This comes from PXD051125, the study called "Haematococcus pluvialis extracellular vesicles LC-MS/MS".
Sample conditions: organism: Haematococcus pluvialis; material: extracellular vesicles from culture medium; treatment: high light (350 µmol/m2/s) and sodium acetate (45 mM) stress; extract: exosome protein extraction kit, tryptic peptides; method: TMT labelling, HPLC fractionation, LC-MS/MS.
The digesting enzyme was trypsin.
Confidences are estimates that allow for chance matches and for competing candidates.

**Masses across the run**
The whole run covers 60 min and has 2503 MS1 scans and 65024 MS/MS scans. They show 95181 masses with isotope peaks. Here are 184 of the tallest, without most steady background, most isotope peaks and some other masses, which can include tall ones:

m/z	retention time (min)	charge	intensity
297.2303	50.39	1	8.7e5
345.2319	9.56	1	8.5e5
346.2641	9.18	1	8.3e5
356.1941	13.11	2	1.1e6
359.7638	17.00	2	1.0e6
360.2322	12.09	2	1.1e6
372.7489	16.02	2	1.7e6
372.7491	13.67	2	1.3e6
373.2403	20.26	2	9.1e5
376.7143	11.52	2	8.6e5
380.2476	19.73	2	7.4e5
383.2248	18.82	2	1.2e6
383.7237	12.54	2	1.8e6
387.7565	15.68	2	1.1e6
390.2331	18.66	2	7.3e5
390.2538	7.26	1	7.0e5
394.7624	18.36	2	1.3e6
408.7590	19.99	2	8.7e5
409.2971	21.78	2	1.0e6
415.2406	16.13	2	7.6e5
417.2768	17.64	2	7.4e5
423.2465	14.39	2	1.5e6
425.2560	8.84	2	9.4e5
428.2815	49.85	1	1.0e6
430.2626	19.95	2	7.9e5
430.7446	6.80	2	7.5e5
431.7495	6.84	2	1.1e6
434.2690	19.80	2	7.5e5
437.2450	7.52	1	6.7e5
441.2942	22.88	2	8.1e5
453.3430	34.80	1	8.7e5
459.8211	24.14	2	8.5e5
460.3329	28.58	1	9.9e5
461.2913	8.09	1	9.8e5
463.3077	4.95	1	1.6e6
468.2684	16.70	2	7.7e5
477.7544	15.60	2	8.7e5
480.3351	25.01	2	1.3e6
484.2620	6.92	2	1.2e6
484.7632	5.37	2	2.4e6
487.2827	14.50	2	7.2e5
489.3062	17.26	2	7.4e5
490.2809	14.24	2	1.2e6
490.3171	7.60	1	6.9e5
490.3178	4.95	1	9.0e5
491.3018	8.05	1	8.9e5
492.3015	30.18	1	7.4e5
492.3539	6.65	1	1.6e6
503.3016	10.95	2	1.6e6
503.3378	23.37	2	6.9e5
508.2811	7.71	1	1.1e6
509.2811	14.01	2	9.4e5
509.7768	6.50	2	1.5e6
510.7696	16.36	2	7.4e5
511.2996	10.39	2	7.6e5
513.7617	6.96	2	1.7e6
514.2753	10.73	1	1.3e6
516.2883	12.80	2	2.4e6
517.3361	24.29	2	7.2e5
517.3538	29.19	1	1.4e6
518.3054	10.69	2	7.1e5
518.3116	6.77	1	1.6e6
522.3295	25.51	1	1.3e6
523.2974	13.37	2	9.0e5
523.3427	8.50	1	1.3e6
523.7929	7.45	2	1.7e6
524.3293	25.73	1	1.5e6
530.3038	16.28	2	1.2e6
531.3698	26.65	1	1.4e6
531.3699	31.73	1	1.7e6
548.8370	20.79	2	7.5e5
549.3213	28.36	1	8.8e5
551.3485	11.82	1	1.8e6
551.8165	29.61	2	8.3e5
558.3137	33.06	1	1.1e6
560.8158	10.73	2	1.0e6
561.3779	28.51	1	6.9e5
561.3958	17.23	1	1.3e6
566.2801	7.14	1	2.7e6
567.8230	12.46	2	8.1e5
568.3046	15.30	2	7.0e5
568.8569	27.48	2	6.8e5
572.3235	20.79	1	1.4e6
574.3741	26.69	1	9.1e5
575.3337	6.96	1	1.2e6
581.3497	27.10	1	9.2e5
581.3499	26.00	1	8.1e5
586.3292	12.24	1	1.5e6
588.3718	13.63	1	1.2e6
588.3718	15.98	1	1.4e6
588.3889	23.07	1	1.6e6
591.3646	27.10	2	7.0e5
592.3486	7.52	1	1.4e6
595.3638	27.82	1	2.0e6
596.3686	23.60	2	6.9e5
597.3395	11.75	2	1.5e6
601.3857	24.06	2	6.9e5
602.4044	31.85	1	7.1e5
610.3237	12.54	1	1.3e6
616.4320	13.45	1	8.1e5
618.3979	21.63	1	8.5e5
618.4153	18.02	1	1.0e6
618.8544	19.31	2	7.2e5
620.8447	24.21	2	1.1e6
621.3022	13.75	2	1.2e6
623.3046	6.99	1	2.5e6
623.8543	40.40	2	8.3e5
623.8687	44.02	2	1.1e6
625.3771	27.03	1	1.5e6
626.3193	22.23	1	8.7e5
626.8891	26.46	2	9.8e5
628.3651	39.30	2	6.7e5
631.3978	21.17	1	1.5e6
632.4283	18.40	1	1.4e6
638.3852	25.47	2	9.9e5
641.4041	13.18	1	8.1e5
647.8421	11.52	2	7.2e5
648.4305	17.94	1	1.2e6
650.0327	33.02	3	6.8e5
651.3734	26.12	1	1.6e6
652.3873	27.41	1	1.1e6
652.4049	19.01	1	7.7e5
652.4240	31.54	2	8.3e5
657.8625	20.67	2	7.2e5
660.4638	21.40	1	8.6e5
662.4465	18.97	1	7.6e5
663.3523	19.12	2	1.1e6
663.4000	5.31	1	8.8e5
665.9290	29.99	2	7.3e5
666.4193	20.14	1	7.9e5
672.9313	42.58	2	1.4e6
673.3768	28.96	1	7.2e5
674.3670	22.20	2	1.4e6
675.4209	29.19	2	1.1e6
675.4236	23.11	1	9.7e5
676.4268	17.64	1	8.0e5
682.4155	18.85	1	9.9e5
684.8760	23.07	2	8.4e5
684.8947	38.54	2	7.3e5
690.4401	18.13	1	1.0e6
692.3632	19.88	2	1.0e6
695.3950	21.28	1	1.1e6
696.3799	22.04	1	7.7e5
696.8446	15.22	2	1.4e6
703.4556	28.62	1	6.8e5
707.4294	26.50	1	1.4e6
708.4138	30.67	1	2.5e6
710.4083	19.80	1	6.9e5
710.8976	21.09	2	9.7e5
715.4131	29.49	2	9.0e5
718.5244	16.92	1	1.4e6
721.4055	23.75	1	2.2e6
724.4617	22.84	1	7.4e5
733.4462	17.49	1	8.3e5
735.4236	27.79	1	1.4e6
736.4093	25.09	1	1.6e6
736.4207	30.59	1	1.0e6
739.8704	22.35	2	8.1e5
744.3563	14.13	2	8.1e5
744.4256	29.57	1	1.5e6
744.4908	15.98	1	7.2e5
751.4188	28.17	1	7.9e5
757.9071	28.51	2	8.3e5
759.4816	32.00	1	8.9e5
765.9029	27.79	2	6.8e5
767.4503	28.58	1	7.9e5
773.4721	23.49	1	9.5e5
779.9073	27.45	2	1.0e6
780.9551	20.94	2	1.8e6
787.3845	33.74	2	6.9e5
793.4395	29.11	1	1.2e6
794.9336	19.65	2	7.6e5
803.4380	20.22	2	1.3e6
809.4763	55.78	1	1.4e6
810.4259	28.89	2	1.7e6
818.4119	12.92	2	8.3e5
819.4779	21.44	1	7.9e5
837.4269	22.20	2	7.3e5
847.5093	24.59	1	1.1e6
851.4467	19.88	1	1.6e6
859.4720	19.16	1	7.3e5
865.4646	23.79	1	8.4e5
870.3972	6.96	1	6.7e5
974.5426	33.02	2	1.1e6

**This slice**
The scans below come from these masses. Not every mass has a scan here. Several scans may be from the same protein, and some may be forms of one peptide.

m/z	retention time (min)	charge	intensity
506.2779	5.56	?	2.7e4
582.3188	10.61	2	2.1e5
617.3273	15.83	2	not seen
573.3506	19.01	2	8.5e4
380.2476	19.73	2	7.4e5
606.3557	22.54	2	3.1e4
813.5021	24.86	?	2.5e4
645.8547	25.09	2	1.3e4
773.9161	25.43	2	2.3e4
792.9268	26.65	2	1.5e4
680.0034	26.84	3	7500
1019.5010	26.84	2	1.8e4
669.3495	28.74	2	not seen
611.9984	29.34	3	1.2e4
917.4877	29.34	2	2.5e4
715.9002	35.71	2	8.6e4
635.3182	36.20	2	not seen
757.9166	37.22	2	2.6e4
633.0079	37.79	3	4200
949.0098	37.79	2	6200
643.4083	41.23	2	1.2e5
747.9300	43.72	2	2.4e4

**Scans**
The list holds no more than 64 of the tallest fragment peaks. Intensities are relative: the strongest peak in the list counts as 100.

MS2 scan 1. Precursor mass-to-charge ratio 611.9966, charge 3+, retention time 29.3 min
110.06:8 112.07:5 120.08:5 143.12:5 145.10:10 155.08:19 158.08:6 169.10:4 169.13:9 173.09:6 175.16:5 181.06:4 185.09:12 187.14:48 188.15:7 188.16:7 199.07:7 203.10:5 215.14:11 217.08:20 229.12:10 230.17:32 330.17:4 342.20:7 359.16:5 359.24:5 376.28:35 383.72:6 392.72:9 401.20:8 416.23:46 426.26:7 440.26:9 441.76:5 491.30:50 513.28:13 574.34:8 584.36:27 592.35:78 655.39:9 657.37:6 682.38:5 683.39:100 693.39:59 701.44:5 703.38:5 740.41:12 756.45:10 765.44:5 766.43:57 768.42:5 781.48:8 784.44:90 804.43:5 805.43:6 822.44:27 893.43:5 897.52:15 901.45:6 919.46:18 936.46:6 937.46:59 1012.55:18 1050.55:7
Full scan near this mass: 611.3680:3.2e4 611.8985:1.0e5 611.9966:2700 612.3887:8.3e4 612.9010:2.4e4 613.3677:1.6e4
Peptide call: (+229.16)-DAPVATIDETTDK(+229.16) (almost certain, 99%)
Fragment matches: 145.10 -> int(AT-CO); 155.08 -> int(AT-H2O); 169.10 -> int(AP); 173.09 -> int(AT); 185.09 -> int(TT-H2O); 187.14 -> int(TI-CO); 188.15 -> int(TI-CO) isotope; 199.07 -> int(TD-H2O); 203.10 -> int(TT); 215.14 -> int(TI); 217.08 -> int(TD); 229.12 -> int(ID); 230.17 -> cleaved tag; 330.17 -> int(TID); 359.24 -> y1-NH3; 376.28 -> y1; 401.20 -> int(ATID); 416.23 -> b2; 491.30 -> y2; 513.28 -> b3; 574.34 -> y3-H2O; 592.35 -> y3; 655.39 -> a5; 683.39 -> b5; 693.39 -> y4; 756.45 -> a6; 766.43 -> b6-H2O; 784.44 -> b6; 804.43 -> y5-H2O; 822.44 -> y5; 897.52 -> b7; 919.46 -> y6-H2O; 937.46 -> y6; 1012.55 -> b8; 1050.55 -> y7

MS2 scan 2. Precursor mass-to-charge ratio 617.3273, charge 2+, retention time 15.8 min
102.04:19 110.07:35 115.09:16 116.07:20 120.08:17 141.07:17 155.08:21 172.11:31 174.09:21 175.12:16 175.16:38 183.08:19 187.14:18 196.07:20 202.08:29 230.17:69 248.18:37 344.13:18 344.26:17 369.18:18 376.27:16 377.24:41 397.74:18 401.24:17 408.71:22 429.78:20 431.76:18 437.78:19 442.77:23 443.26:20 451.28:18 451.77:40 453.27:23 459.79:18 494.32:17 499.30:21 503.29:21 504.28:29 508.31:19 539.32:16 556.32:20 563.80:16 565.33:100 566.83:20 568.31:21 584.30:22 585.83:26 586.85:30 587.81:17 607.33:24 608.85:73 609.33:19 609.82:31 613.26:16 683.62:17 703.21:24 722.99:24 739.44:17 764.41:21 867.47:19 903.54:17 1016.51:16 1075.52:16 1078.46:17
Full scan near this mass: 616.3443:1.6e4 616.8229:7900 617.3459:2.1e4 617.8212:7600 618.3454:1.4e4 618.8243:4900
Peptide call: not identified

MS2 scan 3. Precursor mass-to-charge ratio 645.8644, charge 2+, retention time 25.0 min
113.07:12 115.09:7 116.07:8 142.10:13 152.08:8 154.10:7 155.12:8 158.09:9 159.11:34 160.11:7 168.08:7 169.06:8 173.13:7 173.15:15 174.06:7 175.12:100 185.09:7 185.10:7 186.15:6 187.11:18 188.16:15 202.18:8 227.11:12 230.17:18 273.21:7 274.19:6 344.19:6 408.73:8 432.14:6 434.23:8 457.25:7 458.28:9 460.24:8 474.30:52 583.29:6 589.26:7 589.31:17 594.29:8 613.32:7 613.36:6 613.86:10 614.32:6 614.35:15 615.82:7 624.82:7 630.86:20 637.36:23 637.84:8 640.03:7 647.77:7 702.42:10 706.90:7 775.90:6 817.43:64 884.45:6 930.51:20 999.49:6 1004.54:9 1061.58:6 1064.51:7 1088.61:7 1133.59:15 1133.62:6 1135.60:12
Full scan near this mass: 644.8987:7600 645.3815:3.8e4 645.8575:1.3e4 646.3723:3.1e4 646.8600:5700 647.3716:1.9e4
Peptide call: (+229.16)-GSSQIDLSVR (almost certain, 99%)
Fragment matches: 158.09 -> y1-NH3; 175.12 -> y1; 230.17 -> cleaved tag; 274.19 -> y2; 344.19 -> y3-NH3; 474.30 -> y4; 589.31 -> b4; 637.36 -> p-NH3 2+; 702.42 -> y6; 817.43 -> b6; 930.51 -> b7; 1004.54 -> y9

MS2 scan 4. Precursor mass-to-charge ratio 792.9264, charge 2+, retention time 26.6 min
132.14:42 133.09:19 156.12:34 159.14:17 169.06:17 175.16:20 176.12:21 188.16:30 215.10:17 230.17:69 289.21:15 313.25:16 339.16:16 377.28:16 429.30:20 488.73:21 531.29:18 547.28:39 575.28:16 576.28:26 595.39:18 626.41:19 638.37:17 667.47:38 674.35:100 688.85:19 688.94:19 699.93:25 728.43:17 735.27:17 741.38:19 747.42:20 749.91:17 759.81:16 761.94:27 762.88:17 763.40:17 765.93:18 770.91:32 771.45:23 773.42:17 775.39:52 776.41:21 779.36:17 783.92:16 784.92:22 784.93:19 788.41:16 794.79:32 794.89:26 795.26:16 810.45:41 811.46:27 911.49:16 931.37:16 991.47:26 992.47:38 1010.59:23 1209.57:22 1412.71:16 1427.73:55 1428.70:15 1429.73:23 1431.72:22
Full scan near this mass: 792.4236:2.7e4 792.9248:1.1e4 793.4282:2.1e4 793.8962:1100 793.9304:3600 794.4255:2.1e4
Peptide call: (+229.16)-C(+57.02)GQVTSEFAK(+229.16) (highly likely, 95%)
Fragment matches: 230.17 -> cleaved tag; 429.30 -> y2-H2O; 547.28 -> a3; 575.28 -> b3; 674.35 -> b4; 775.39 -> b5; 783.92 -> p-H2O 2+; 810.45 -> y5; 911.49 -> y6; 991.47 -> b7; 1010.59 -> y7; 1209.57 -> b9

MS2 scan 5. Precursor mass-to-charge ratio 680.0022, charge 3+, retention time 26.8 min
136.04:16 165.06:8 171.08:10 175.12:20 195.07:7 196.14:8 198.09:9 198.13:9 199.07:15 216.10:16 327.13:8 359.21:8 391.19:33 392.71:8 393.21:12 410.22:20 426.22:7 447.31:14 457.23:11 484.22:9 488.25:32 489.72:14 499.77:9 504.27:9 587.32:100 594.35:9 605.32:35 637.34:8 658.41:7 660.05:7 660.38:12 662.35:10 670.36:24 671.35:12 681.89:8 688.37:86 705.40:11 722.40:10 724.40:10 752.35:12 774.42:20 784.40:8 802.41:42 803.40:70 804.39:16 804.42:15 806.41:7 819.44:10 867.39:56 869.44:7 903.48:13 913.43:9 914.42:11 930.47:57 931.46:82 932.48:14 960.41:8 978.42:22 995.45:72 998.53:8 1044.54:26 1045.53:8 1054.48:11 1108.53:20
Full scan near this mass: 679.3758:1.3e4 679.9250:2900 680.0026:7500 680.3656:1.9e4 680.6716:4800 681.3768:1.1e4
Peptide call: (+229.16)-EEVTNQLQDM(+15.99)TLSER (almost certain, 99%)
Fragment matches: 175.12 -> y1; 198.09 -> int(TN-H2O); 216.10 -> int(TN); 359.21 -> b1; 391.19 -> y3; 488.25 -> b2; 489.72 -> y8-NH3 2+; 504.27 -> y4; 587.32 -> b3; 605.32 -> y5; 670.36 -> b4-H2O; 688.37 -> b4; 752.35 -> y6; 774.42 -> a5; 784.40 -> b5-H2O; 802.41 -> b5; 867.39 -> y7; 913.43 -> b6-NH3; 930.47 -> b6; 978.42 -> y8-NH3; 995.45 -> y8; 1108.53 -> y9

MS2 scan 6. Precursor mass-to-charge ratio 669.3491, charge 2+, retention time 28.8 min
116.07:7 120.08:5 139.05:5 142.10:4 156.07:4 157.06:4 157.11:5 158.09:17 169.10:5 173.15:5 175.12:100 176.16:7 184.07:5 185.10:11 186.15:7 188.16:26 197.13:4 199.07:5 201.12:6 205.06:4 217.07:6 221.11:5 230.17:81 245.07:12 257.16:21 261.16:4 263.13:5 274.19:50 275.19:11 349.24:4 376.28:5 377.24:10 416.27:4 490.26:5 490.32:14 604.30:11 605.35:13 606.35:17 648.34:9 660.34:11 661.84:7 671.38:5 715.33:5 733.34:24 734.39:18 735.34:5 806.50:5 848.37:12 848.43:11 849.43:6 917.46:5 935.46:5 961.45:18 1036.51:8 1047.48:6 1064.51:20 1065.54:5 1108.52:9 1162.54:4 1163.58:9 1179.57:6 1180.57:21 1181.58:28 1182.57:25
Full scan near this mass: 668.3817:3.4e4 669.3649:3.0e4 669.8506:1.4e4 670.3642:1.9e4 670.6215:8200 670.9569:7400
Peptide call: (+229.16)-FLDENSEVR (almost certain, 99%)
Fragment matches: 120.08 -> imm F; 157.11 -> y1-H2O; 158.09 -> y1-NH3; 175.12 -> y1; 230.17 -> cleaved tag; 245.07 -> int(DE); 257.16 -> y2-NH3; 274.19 -> y2; 349.24 -> a1; 377.24 -> b1; 490.26 -> y4; 490.32 -> b2; 604.30 -> y5; 605.35 -> b3; 660.34 -> p-H2O 2+; 715.33 -> y6-H2O; 733.34 -> y6; 734.39 -> b4; 848.37 -> y7; 848.43 -> b5; 917.46 -> b6-H2O; 935.46 -> b6; 961.45 -> y8; 1036.51 -> a7; 1047.48 -> b7-NH3; 1064.51 -> b7; 1163.58 -> b8

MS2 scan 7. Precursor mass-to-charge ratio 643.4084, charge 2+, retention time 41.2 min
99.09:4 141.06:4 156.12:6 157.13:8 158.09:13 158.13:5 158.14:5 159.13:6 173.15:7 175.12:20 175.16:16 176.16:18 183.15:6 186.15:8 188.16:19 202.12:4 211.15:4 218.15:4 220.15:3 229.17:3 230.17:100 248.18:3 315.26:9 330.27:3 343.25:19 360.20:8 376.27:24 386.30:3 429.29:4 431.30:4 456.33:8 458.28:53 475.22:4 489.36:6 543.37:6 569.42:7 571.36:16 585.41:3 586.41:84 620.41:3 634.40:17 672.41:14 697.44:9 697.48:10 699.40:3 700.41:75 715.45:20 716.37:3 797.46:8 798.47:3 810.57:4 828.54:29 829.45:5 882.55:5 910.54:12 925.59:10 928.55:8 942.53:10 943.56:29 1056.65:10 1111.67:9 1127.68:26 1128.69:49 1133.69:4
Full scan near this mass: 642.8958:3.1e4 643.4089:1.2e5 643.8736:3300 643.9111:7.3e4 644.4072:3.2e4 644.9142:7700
Peptide call: (+229.16)-LDLEPIK(+229.16) (highly likely, 90%)
Fragment matches: 230.17 -> cleaved tag; 315.26 -> a1; 343.25 -> b1; 376.27 -> y1; 458.28 -> b2; 489.36 -> y2; 543.37 -> a3; 571.36 -> b3; 586.41 -> y3; 634.40 -> p-H2O 2+; 672.41 -> a4; 697.44 -> y4-H2O; 700.41 -> b4; 715.45 -> y4; 797.46 -> b5; 828.54 -> y5; 882.55 -> a6; 910.54 -> b6; 943.56 -> y6

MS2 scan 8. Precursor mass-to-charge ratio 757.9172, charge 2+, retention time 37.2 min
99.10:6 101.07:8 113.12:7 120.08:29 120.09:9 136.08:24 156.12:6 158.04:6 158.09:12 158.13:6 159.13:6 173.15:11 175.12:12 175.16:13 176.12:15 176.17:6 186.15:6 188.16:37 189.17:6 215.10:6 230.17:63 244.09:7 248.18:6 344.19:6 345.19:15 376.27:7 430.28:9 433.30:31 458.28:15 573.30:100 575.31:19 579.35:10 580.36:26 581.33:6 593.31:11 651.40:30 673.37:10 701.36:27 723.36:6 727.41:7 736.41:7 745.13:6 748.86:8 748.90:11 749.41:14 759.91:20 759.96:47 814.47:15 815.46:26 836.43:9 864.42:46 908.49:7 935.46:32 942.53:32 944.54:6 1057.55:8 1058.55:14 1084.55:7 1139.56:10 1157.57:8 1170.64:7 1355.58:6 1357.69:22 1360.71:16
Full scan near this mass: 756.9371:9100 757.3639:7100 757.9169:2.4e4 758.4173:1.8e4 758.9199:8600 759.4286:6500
Peptide call: (+229.16)-DLDQYAFGK(+229.16) (almost certain, 99%)
Fragment matches: 120.08 -> imm F; 136.08 -> imm Y; 230.17 -> cleaved tag; 345.19 -> b1; 376.27 -> y1; 430.28 -> a2; 433.30 -> y2; 458.28 -> b2; 573.30 -> b3; 580.36 -> y3; 651.40 -> y4; 673.37 -> a4; 701.36 -> b4; 748.90 -> p-H2O 2+; 749.41 -> p-NH3 2+; 814.47 -> y5; 836.43 -> a5; 864.42 -> b5; 935.46 -> b6; 942.53 -> y6; 1057.55 -> y7; 1139.56 -> b8; 1170.64 -> y8

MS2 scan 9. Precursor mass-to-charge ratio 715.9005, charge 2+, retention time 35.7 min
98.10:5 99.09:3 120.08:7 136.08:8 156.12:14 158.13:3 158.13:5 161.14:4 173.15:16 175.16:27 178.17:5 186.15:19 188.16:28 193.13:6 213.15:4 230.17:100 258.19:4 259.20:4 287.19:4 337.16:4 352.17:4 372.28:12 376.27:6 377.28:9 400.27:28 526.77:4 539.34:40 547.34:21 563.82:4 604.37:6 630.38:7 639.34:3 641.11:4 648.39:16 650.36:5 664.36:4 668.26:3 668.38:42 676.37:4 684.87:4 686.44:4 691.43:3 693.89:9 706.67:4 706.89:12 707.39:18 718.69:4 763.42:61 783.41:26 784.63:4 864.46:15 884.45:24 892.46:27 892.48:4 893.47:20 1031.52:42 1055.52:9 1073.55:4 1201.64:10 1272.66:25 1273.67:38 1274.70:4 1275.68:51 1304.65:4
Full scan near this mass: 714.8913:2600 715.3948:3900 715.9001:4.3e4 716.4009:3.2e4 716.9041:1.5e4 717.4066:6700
Peptide call: (+229.16)-GIFTDEYK(+229.16) (almost certain, 99%)
Fragment matches: 120.08 -> imm F; 136.08 -> imm Y; 230.17 -> cleaved tag; 287.19 -> b1; 372.28 -> a2; 376.27 -> y1; 400.27 -> b2; 539.34 -> y2; 547.34 -> b3; 630.38 -> b4-H2O; 648.39 -> b4; 650.36 -> y3-H2O; 668.38 -> y3; 706.89 -> p-H2O 2+; 707.39 -> p-NH3 2+; 763.42 -> b5; 783.41 -> y4; 864.46 -> a6; 884.45 -> y5; 892.46 -> b6; 1031.52 -> y6; 1055.52 -> b7

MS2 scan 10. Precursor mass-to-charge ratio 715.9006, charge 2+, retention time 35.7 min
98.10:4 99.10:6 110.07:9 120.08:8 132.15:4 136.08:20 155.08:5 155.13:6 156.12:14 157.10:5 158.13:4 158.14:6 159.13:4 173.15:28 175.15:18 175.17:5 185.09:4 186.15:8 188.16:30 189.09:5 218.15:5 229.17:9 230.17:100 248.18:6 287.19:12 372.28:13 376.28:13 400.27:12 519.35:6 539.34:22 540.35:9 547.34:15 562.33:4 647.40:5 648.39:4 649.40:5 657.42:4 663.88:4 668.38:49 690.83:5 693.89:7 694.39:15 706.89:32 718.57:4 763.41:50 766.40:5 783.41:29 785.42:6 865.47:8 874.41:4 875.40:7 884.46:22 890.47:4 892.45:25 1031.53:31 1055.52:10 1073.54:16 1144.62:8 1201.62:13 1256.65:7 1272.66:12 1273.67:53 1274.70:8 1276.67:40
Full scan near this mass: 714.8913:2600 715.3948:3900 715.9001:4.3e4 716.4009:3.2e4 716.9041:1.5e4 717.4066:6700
The same precursor as scan 9 and at about the same time. Recurring here: scan 9's b6, b7, y1, y2, y3, y4, y5 and y6.
Peptide call: (+229.16)-GIFTDEYK(+229.16) (almost certain, 99%)
Fragment matches: 120.08 -> imm F; 136.08 -> imm Y; 230.17 -> cleaved tag; 287.19 -> b1; 372.28 -> a2; 376.28 -> y1; 400.27 -> b2; 519.35 -> a3; 539.34 -> y2; 547.34 -> b3; 648.39 -> b4; 668.38 -> y3; 706.89 -> p-H2O 2+; 763.41 -> b5; 766.40 -> y4-NH3; 783.41 -> y4; 884.46 -> y5; 892.45 -> b6; 1031.53 -> y6; 1055.52 -> b7; 1144.62 -> y7

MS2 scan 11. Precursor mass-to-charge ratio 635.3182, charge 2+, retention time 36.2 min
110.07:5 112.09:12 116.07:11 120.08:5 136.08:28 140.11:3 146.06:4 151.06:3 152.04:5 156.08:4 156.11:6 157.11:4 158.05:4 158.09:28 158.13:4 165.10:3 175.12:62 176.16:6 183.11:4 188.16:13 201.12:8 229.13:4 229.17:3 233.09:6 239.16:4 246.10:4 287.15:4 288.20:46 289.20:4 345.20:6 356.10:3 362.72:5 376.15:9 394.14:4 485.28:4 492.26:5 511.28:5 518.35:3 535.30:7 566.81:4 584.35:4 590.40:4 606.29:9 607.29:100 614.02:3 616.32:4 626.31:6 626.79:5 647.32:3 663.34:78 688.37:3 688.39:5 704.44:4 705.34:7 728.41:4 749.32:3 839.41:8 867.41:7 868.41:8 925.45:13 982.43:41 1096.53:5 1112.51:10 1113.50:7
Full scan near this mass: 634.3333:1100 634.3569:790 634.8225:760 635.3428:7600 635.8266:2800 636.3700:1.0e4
Peptide call: (+229.16)-DFDPYDLR (highly likely, 95%)
Fragment matches: 112.09 -> imm R-NH3; 120.08 -> imm F; 136.08 -> imm Y; 157.11 -> y1-H2O; 158.09 -> y1-NH3; 175.12 -> y1; 288.20 -> y2; 345.20 -> b1; 376.15 -> int(DPY); 492.26 -> b2; 607.29 -> b3; 626.31 -> p-H2O 2+; 663.34 -> y5; 839.41 -> a5; 867.41 -> b5; 925.45 -> y7; 982.43 -> b6

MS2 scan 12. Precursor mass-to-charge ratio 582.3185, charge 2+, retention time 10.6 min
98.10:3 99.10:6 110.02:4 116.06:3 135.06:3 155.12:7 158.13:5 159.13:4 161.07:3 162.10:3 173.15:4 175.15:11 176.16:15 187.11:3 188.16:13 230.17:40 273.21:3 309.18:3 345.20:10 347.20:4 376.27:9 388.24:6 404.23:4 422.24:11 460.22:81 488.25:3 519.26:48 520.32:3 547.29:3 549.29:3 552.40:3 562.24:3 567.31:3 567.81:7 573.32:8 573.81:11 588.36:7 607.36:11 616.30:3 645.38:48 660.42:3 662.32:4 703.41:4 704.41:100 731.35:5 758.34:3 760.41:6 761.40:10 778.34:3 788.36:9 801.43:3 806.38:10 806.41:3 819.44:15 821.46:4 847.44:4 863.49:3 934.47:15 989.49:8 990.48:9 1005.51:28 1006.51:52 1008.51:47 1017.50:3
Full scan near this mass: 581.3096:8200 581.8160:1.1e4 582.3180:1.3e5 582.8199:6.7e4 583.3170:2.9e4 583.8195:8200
Peptide call: (+229.16)-DDPSSGK(+229.16) (almost certain, 99%)
Fragment matches: 230.17 -> cleaved tag; 345.20 -> b1; 376.27 -> y1; 460.22 -> b2; 520.32 -> y3; 573.32 -> p-H2O 2+; 607.36 -> y4; 704.41 -> y5; 731.35 -> b5; 788.36 -> b6; 801.43 -> y6-H2O; 819.44 -> y6

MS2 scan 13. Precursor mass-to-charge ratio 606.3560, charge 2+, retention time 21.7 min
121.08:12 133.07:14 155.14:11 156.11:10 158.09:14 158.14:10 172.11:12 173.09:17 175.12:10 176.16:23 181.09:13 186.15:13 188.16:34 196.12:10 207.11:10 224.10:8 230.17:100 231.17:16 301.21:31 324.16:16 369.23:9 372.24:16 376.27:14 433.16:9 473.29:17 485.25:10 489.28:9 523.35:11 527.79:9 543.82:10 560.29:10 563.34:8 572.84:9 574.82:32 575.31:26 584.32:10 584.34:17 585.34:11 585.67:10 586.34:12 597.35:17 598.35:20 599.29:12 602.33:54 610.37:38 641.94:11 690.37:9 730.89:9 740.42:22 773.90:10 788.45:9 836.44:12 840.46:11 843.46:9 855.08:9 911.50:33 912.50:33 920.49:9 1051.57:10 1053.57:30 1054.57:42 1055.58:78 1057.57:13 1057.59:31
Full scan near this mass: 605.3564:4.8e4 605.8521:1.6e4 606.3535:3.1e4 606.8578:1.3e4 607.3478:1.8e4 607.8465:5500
Peptide call: (+229.16)-AATESFK(+229.16) (more likely than not, 75%)
Fragment matches: 230.17 -> cleaved tag; 301.21 -> b1; 372.24 -> b2; 376.27 -> y1; 473.29 -> b3; 523.35 -> y2; 584.32 -> b4-H2O; 597.35 -> p-H2O 2+; 602.33 -> b4; 610.37 -> y3; 836.44 -> b6; 840.46 -> y5; 911.50 -> y6

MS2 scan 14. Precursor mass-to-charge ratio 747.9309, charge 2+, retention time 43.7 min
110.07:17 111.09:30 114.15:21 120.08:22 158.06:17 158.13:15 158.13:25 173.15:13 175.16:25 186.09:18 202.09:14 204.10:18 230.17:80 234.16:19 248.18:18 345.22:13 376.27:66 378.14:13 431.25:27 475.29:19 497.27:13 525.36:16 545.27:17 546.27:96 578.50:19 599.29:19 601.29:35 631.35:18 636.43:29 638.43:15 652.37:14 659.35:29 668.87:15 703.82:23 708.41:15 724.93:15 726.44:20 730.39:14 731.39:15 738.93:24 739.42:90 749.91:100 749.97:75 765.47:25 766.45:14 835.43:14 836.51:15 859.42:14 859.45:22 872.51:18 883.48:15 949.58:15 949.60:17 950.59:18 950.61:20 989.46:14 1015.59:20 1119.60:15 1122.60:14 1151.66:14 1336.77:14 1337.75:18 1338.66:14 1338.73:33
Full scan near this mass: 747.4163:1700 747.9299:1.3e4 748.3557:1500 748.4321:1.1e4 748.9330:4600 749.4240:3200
Peptide call: (+229.16)-NSDLAEFLK(+229.16) (almost certain, 99%)
Fragment matches: 120.08 -> imm F; 230.17 -> cleaved tag; 376.27 -> y1; 431.25 -> b2; 475.29 -> y6 2+; 546.27 -> b3; 636.43 -> y3; 659.35 -> b4; 730.39 -> b5; 738.93 -> p-H2O 2+; 739.42 -> p-NH3 2+; 765.47 -> y4; 836.51 -> y5; 859.45 -> b6; 949.60 -> y6; 950.61 -> y6 isotope; 989.46 -> b7-NH3; 1119.60 -> b8; 1151.66 -> y8

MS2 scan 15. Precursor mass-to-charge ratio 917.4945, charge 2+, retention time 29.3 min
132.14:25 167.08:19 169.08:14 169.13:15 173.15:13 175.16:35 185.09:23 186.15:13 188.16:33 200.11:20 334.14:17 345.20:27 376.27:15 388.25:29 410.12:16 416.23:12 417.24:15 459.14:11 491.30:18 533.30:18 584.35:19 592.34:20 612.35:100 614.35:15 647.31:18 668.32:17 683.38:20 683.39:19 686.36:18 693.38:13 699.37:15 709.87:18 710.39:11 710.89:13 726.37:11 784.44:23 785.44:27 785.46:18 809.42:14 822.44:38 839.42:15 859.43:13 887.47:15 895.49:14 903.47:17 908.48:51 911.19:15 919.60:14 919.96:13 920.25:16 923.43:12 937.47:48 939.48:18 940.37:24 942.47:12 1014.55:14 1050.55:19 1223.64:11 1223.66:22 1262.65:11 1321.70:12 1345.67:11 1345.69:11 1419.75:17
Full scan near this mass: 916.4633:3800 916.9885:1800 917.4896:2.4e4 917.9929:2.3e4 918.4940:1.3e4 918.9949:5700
Same neutral mass as scan 1, at another charge and at about the same time. The peaks in common include that scan's b5, b6, y1, y2, y3, y5, y6 and y7.
Peptide call: (+229.16)-DAPVATIDETTDK(+229.16) (almost certain, 99%)
Fragment matches: 345.20 -> b1; 376.27 -> y1; 388.25 -> a2; 416.23 -> b2; 491.30 -> y2; 592.34 -> y3; 612.35 -> b4; 683.39 -> b5; 709.87 -> y11 2+; 784.44 -> b6; 822.44 -> y5; 908.48 -> p-H2O 2+; 937.47 -> y6; 1050.55 -> y7; 1321.70 -> y10

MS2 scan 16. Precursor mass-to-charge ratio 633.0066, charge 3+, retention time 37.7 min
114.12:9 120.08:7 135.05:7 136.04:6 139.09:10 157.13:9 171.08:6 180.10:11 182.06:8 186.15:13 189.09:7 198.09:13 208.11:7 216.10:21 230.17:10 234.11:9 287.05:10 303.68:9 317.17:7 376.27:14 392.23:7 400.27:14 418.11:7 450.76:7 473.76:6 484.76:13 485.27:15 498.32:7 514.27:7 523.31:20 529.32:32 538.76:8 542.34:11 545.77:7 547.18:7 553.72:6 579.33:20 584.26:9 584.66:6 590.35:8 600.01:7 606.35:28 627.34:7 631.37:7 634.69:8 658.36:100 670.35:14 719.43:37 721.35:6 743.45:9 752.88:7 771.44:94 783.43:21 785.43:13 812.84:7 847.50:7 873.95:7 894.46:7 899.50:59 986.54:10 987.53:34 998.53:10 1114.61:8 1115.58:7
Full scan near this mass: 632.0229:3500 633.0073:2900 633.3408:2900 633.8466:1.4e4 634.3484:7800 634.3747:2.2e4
Peptide call: (+229.16)-VAEELQSQLM(+15.99)M(+15.99)K(+229.16) (almost certain, 99%)
Fragment matches: 198.09 -> int(QS-H2O); 216.10 -> int(QS); 230.17 -> cleaved tag; 376.27 -> y1; 400.27 -> b2; 523.31 -> y2; 529.32 -> b3; 606.35 -> y3-CH4SO; 627.34 -> p-NH3 3+; 658.36 -> b4; 670.35 -> y3; 719.43 -> y4-CH4SO; 743.45 -> a5; 771.44 -> b5; 783.43 -> y4; 894.46 -> y5-NH3; 899.50 -> b6; 986.54 -> b7; 998.53 -> y6; 1114.61 -> b8

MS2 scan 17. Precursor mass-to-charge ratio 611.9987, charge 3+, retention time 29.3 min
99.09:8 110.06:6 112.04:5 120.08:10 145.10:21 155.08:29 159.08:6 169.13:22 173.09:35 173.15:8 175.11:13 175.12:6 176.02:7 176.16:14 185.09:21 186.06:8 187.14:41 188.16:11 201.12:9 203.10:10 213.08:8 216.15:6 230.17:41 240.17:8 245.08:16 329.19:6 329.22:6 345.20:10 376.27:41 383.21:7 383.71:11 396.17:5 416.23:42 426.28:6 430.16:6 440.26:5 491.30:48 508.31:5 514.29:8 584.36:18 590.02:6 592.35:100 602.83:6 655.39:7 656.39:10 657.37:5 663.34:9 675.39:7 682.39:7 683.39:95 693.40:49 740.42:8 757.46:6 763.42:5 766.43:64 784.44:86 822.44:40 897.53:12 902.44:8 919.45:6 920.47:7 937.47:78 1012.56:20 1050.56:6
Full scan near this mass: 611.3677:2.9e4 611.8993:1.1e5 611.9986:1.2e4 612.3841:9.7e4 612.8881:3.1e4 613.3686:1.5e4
The same neutral mass as scan 15, in a different charge state and at about the same time. Recurring here: scan 15's b5, b6, y1, y2, y3, y5, y6 and y7.
Peptide call: (+229.16)-DAPVATIDETTDK(+229.16) (almost certain, 99%)
Fragment matches: 145.10 -> int(AT-CO); 155.08 -> int(AT-H2O); 173.09 -> int(AT); 175.11 -> int(TT-CO); 185.09 -> int(TT-H2O); 203.10 -> int(TT); 230.17 -> cleaved tag; 245.08 -> int(DE); 345.20 -> b1; 376.27 -> y1; 416.23 -> b2; 491.30 -> y2; 592.35 -> y3; 675.39 -> y4-H2O; 683.39 -> b5; 693.40 -> y4; 766.43 -> b6-H2O; 784.44 -> b6; 822.44 -> y5; 897.53 -> b7; 919.45 -> y6-H2O; 937.47 -> y6; 1050.56 -> y7

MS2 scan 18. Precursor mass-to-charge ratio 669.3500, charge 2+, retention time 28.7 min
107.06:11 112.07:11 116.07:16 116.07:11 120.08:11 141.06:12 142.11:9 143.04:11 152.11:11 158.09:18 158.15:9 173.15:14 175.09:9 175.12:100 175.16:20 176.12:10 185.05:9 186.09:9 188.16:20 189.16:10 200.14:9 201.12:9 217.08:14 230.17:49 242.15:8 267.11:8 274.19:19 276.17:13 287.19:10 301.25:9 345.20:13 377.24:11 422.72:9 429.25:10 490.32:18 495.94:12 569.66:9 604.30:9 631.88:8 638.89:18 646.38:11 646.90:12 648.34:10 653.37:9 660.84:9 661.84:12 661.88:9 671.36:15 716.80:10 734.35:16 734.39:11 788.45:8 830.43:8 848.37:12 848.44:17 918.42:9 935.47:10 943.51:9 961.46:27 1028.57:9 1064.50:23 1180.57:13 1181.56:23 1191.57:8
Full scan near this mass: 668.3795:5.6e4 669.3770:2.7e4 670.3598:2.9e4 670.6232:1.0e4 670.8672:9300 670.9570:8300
The same precursor as scan 6 and at about the same time. Recurring here: scan 6's b5, b6, b7, y1, y2, y5, y7 and y8.
Peptide call: (+229.16)-FLDENSEVR (almost certain, 99%)
Fragment matches: 120.08 -> imm F; 158.09 -> y1-NH3; 175.12 -> y1; 176.12 -> y1 isotope; 274.19 -> y2; 377.24 -> b1; 490.32 -> b2; 604.30 -> y5; 660.84 -> p-NH3 2+; 734.39 -> b4; 830.43 -> b5-H2O; 848.37 -> y7; 848.44 -> b5; 918.42 -> b6-NH3; 935.47 -> b6; 961.46 -> y8; 1064.50 -> b7

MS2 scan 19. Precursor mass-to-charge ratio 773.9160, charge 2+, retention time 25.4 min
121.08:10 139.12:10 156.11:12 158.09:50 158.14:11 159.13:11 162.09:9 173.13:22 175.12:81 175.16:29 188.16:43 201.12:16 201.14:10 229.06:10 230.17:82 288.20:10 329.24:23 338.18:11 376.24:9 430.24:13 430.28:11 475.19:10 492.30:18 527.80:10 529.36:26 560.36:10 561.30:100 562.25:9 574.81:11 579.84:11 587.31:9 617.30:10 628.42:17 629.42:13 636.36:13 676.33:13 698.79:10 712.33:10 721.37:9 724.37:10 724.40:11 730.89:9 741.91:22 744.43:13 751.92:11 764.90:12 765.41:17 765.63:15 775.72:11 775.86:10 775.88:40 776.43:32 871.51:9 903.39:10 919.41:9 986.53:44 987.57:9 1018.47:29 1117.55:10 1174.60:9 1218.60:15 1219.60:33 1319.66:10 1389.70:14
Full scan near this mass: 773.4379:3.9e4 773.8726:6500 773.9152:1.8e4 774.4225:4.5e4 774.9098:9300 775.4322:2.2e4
Peptide call: (+229.16)-VTVVNEDGESIR (almost certain, 99%)
Fragment matches: 158.09 -> y1-NH3; 175.12 -> y1; 230.17 -> cleaved tag; 329.24 -> b1; 430.28 -> b2; 529.36 -> b3; 561.30 -> y5; 628.42 -> b4; 676.33 -> y6; 764.90 -> p-H2O 2+; 765.41 -> p-NH3 2+; 871.51 -> b6; 919.41 -> y8; 986.53 -> b7; 1018.47 -> y9; 1117.55 -> y10; 1218.60 -> y11

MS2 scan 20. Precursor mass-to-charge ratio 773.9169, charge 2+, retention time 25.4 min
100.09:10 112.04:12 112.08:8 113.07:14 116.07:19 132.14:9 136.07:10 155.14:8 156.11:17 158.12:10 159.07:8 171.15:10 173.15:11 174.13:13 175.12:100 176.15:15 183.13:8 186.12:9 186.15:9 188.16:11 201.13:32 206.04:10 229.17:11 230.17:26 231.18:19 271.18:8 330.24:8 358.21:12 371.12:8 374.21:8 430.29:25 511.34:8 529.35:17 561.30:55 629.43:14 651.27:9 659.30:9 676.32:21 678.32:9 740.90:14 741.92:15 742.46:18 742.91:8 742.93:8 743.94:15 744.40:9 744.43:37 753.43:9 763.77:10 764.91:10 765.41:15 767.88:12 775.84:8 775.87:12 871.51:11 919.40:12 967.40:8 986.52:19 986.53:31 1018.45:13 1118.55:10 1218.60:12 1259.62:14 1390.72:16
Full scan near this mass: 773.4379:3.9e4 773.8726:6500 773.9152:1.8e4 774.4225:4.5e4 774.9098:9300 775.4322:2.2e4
The same precursor as scan 19 and at about the same time. Recurring here: scan 19's b3, b6, b7, y1, y5, y6, y8 and y11.
Peptide call: (+229.16)-VTVVNEDGESIR (almost certain, 99%)
Fragment matches: 175.12 -> y1; 230.17 -> cleaved tag; 271.18 -> y2-NH3; 358.21 -> y3-NH3; 430.29 -> b2; 511.34 -> b3-H2O; 529.35 -> b3; 561.30 -> y5; 659.30 -> y6-NH3; 676.32 -> y6; 742.46 -> b5; 764.91 -> p-H2O 2+; 765.41 -> p-NH3 2+; 871.51 -> b6; 919.40 -> y8; 986.53 -> b7; 1218.60 -> y11; 1259.62 -> b10

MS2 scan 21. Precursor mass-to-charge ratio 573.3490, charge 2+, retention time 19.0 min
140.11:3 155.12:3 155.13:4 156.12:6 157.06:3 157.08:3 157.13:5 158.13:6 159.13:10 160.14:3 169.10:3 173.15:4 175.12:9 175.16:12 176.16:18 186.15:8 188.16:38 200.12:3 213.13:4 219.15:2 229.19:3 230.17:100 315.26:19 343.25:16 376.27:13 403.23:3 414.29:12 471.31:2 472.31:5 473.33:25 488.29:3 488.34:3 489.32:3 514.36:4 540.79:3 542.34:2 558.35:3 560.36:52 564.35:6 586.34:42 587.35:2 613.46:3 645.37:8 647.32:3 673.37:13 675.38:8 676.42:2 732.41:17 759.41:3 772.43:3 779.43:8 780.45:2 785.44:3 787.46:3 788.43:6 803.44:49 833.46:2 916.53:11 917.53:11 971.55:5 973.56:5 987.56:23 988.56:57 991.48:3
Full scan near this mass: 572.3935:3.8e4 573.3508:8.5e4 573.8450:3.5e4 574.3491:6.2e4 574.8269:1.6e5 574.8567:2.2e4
Peptide call: (+229.16)-IAGDSPK(+229.16) (almost certain, 99%)
Fragment matches: 230.17 -> cleaved tag; 315.26 -> a1; 343.25 -> b1; 376.27 -> y1; 414.29 -> b2; 471.31 -> b3; 473.33 -> y2; 542.34 -> y3-H2O; 558.35 -> a4; 560.36 -> y3; 564.35 -> p-H2O 2+; 586.34 -> b4; 645.37 -> a5; 673.37 -> b5; 675.38 -> y4; 732.41 -> y5; 785.44 -> y6-H2O; 803.44 -> y6

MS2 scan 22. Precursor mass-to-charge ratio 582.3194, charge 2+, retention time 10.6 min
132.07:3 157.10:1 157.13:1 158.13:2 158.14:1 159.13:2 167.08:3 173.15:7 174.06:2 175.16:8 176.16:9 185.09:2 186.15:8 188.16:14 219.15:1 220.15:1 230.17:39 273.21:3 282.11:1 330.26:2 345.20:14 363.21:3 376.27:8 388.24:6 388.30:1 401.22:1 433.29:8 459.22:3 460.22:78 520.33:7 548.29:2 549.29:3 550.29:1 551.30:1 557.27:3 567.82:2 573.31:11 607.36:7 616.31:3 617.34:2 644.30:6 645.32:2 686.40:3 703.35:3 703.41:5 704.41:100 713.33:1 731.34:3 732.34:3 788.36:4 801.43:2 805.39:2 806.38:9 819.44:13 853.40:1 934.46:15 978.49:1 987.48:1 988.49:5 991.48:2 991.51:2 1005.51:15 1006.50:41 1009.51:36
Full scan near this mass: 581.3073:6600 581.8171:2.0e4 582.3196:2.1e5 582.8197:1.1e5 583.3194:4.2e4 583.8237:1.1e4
The same precursor as scan 12 and at about the same time. Shared peaks include that scan's b2, b5, b6, y1, y3, y4, y5 and y6.
Peptide call: (+229.16)-DDPSSGK(+229.16) (almost certain, 99%)
Fragment matches: 157.10 -> int(PS-CO); 167.08 -> int(PS-H2O); 185.09 -> int(PS); 230.17 -> cleaved tag; 345.20 -> b1; 376.27 -> y1; 401.22 -> y6-H2O 2+; 433.29 -> y2; 460.22 -> b2; 520.33 -> y3; 557.27 -> b3; 573.31 -> p-H2O 2+; 607.36 -> y4; 644.30 -> b4; 686.40 -> y5-H2O; 704.41 -> y5; 713.33 -> b5-H2O; 731.34 -> b5; 788.36 -> b6; 801.43 -> y6-H2O; 819.44 -> y6

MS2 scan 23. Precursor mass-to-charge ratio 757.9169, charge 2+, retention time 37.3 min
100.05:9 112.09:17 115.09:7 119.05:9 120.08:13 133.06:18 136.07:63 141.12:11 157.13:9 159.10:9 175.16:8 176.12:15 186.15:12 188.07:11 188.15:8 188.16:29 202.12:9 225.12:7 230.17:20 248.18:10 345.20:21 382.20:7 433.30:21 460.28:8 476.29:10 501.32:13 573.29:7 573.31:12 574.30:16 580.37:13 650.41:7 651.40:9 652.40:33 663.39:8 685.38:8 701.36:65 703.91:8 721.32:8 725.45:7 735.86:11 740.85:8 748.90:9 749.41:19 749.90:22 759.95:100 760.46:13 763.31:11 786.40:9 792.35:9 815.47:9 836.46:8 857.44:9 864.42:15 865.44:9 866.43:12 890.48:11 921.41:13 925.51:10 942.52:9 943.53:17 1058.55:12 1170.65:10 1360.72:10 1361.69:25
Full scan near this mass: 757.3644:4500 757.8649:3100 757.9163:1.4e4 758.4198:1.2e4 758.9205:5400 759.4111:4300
Same precursor as scan 8 and at about the same time. Shared peaks include that scan's b3, b4, b5, y2, y3, y4, y6 and y8.
Peptide call: (+229.16)-DLDQYAFGK(+229.16) (almost certain, 99%)
Fragment matches: 120.08 -> imm F; 136.07 -> imm Y; 230.17 -> cleaved tag; 345.20 -> b1; 433.30 -> y2; 573.31 -> b3; 580.37 -> y3; 651.40 -> y4; 701.36 -> b4; 748.90 -> p-H2O 2+; 749.41 -> p-NH3 2+; 749.90 -> p-NH3 2+ isotope; 864.42 -> b5; 925.51 -> y6-NH3; 942.52 -> y6; 1170.65 -> y8

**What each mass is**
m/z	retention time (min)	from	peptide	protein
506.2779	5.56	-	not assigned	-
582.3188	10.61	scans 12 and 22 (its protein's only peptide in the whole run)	(+229.16)-DDPSSGK(+229.16)	SnoaL-like domain-containing protein (A0A699Z3A6) (rests on one peptide)
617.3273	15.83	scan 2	not assigned	-
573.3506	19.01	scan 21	(+229.16)-IAGDSPK(+229.16)	Importin subunit alpha (A0A699YLW7)
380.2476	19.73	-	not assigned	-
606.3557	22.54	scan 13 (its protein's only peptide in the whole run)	(+229.16)-AATESFK(+229.16) (uncertain)	Cupin_2 domain-containing protein (A0A699Z4J5), if the peptide is right (rests on one peptide)
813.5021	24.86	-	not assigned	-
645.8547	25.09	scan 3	(+229.16)-GSSQIDLSVR	Uncharacterized protein (A0A699YQM4)
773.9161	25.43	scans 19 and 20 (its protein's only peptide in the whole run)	(+229.16)-VTVVNEDGESIR	Uncharacterized protein (A0A6A0AJ42) (rests on one peptide)
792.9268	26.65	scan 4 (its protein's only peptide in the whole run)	(+229.16)-C(+57.02)GQVTSEFAK(+229.16)	15-cis-phytoene synthase (Q4TUC6) (rests on one peptide)
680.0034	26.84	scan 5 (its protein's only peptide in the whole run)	(+229.16)-EEVTNQLQDM(+15.99)TLSER	Monopolar spindle protein 1 (A0A699Z568) (rests on one peptide)
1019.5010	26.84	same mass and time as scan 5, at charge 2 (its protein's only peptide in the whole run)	(+229.16)-EEVTNQLQDM(+15.99)TLSER	Monopolar spindle protein 1 (A0A699Z568) (rests on one peptide)
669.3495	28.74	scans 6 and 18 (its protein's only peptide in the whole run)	(+229.16)-FLDENSEVR	SpoU_methylase domain-containing protein (A0A699YCG2) (rests on one peptide)
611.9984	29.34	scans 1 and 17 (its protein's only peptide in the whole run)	(+229.16)-DAPVATIDETTDK(+229.16)	Charged multivesicular body protein 5 (A0A6A0AD06) (rests on one peptide)
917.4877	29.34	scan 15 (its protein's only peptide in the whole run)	(+229.16)-DAPVATIDETTDK(+229.16)	Charged multivesicular body protein 5 (A0A6A0AD06) (rests on one peptide)
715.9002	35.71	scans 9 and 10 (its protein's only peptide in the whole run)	(+229.16)-GIFTDEYK(+229.16)	Ras-related protein Rab-23 (A0A699Z7Z0) (rests on one peptide)
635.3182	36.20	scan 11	(+229.16)-DFDPYDLR	Tyrosine specific protein phosphatases domain-containing protein (A0A699YIQ3)
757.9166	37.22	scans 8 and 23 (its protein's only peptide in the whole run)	(+229.16)-DLDQYAFGK(+229.16)	RNA helicase (A0A699ZE62) (rests on one peptide)
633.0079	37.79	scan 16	(+229.16)-VAEELQSQLM(+15.99)M(+15.99)K(+229.16)	Uncharacterized protein (A0A699YQM4)
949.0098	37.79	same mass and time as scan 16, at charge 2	(+229.16)-VAEELQSQLM(+15.99)M(+15.99)K(+229.16)	Uncharacterized protein (A0A699YQM4)
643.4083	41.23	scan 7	(+229.16)-LDLEPIK(+229.16)	Tyrosine specific protein phosphatases domain-containing protein (A0A699YIQ3)
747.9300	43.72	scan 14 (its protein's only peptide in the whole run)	(+229.16)-NSDLAEFLK(+229.16)	DNA replication factor C complex subunit 2 (A0A699ZQI1) (rests on one peptide)

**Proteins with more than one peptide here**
- Scans 3 and 16: 2 peptides of Uncharacterized protein (HaLaN_05316, A0A699YQM4, Haematococcus lacustris). These scans cover residues 118-127 and 133-144 of its 146 residues.
- Scans 7 and 11: 2 peptides of Tyrosine specific protein phosphatases domain-containing protein (HaLaN_00311, A0A699YIQ3, Haematococcus lacustris). These scans cover residues 37-43 and 61-68 of its 299 residues.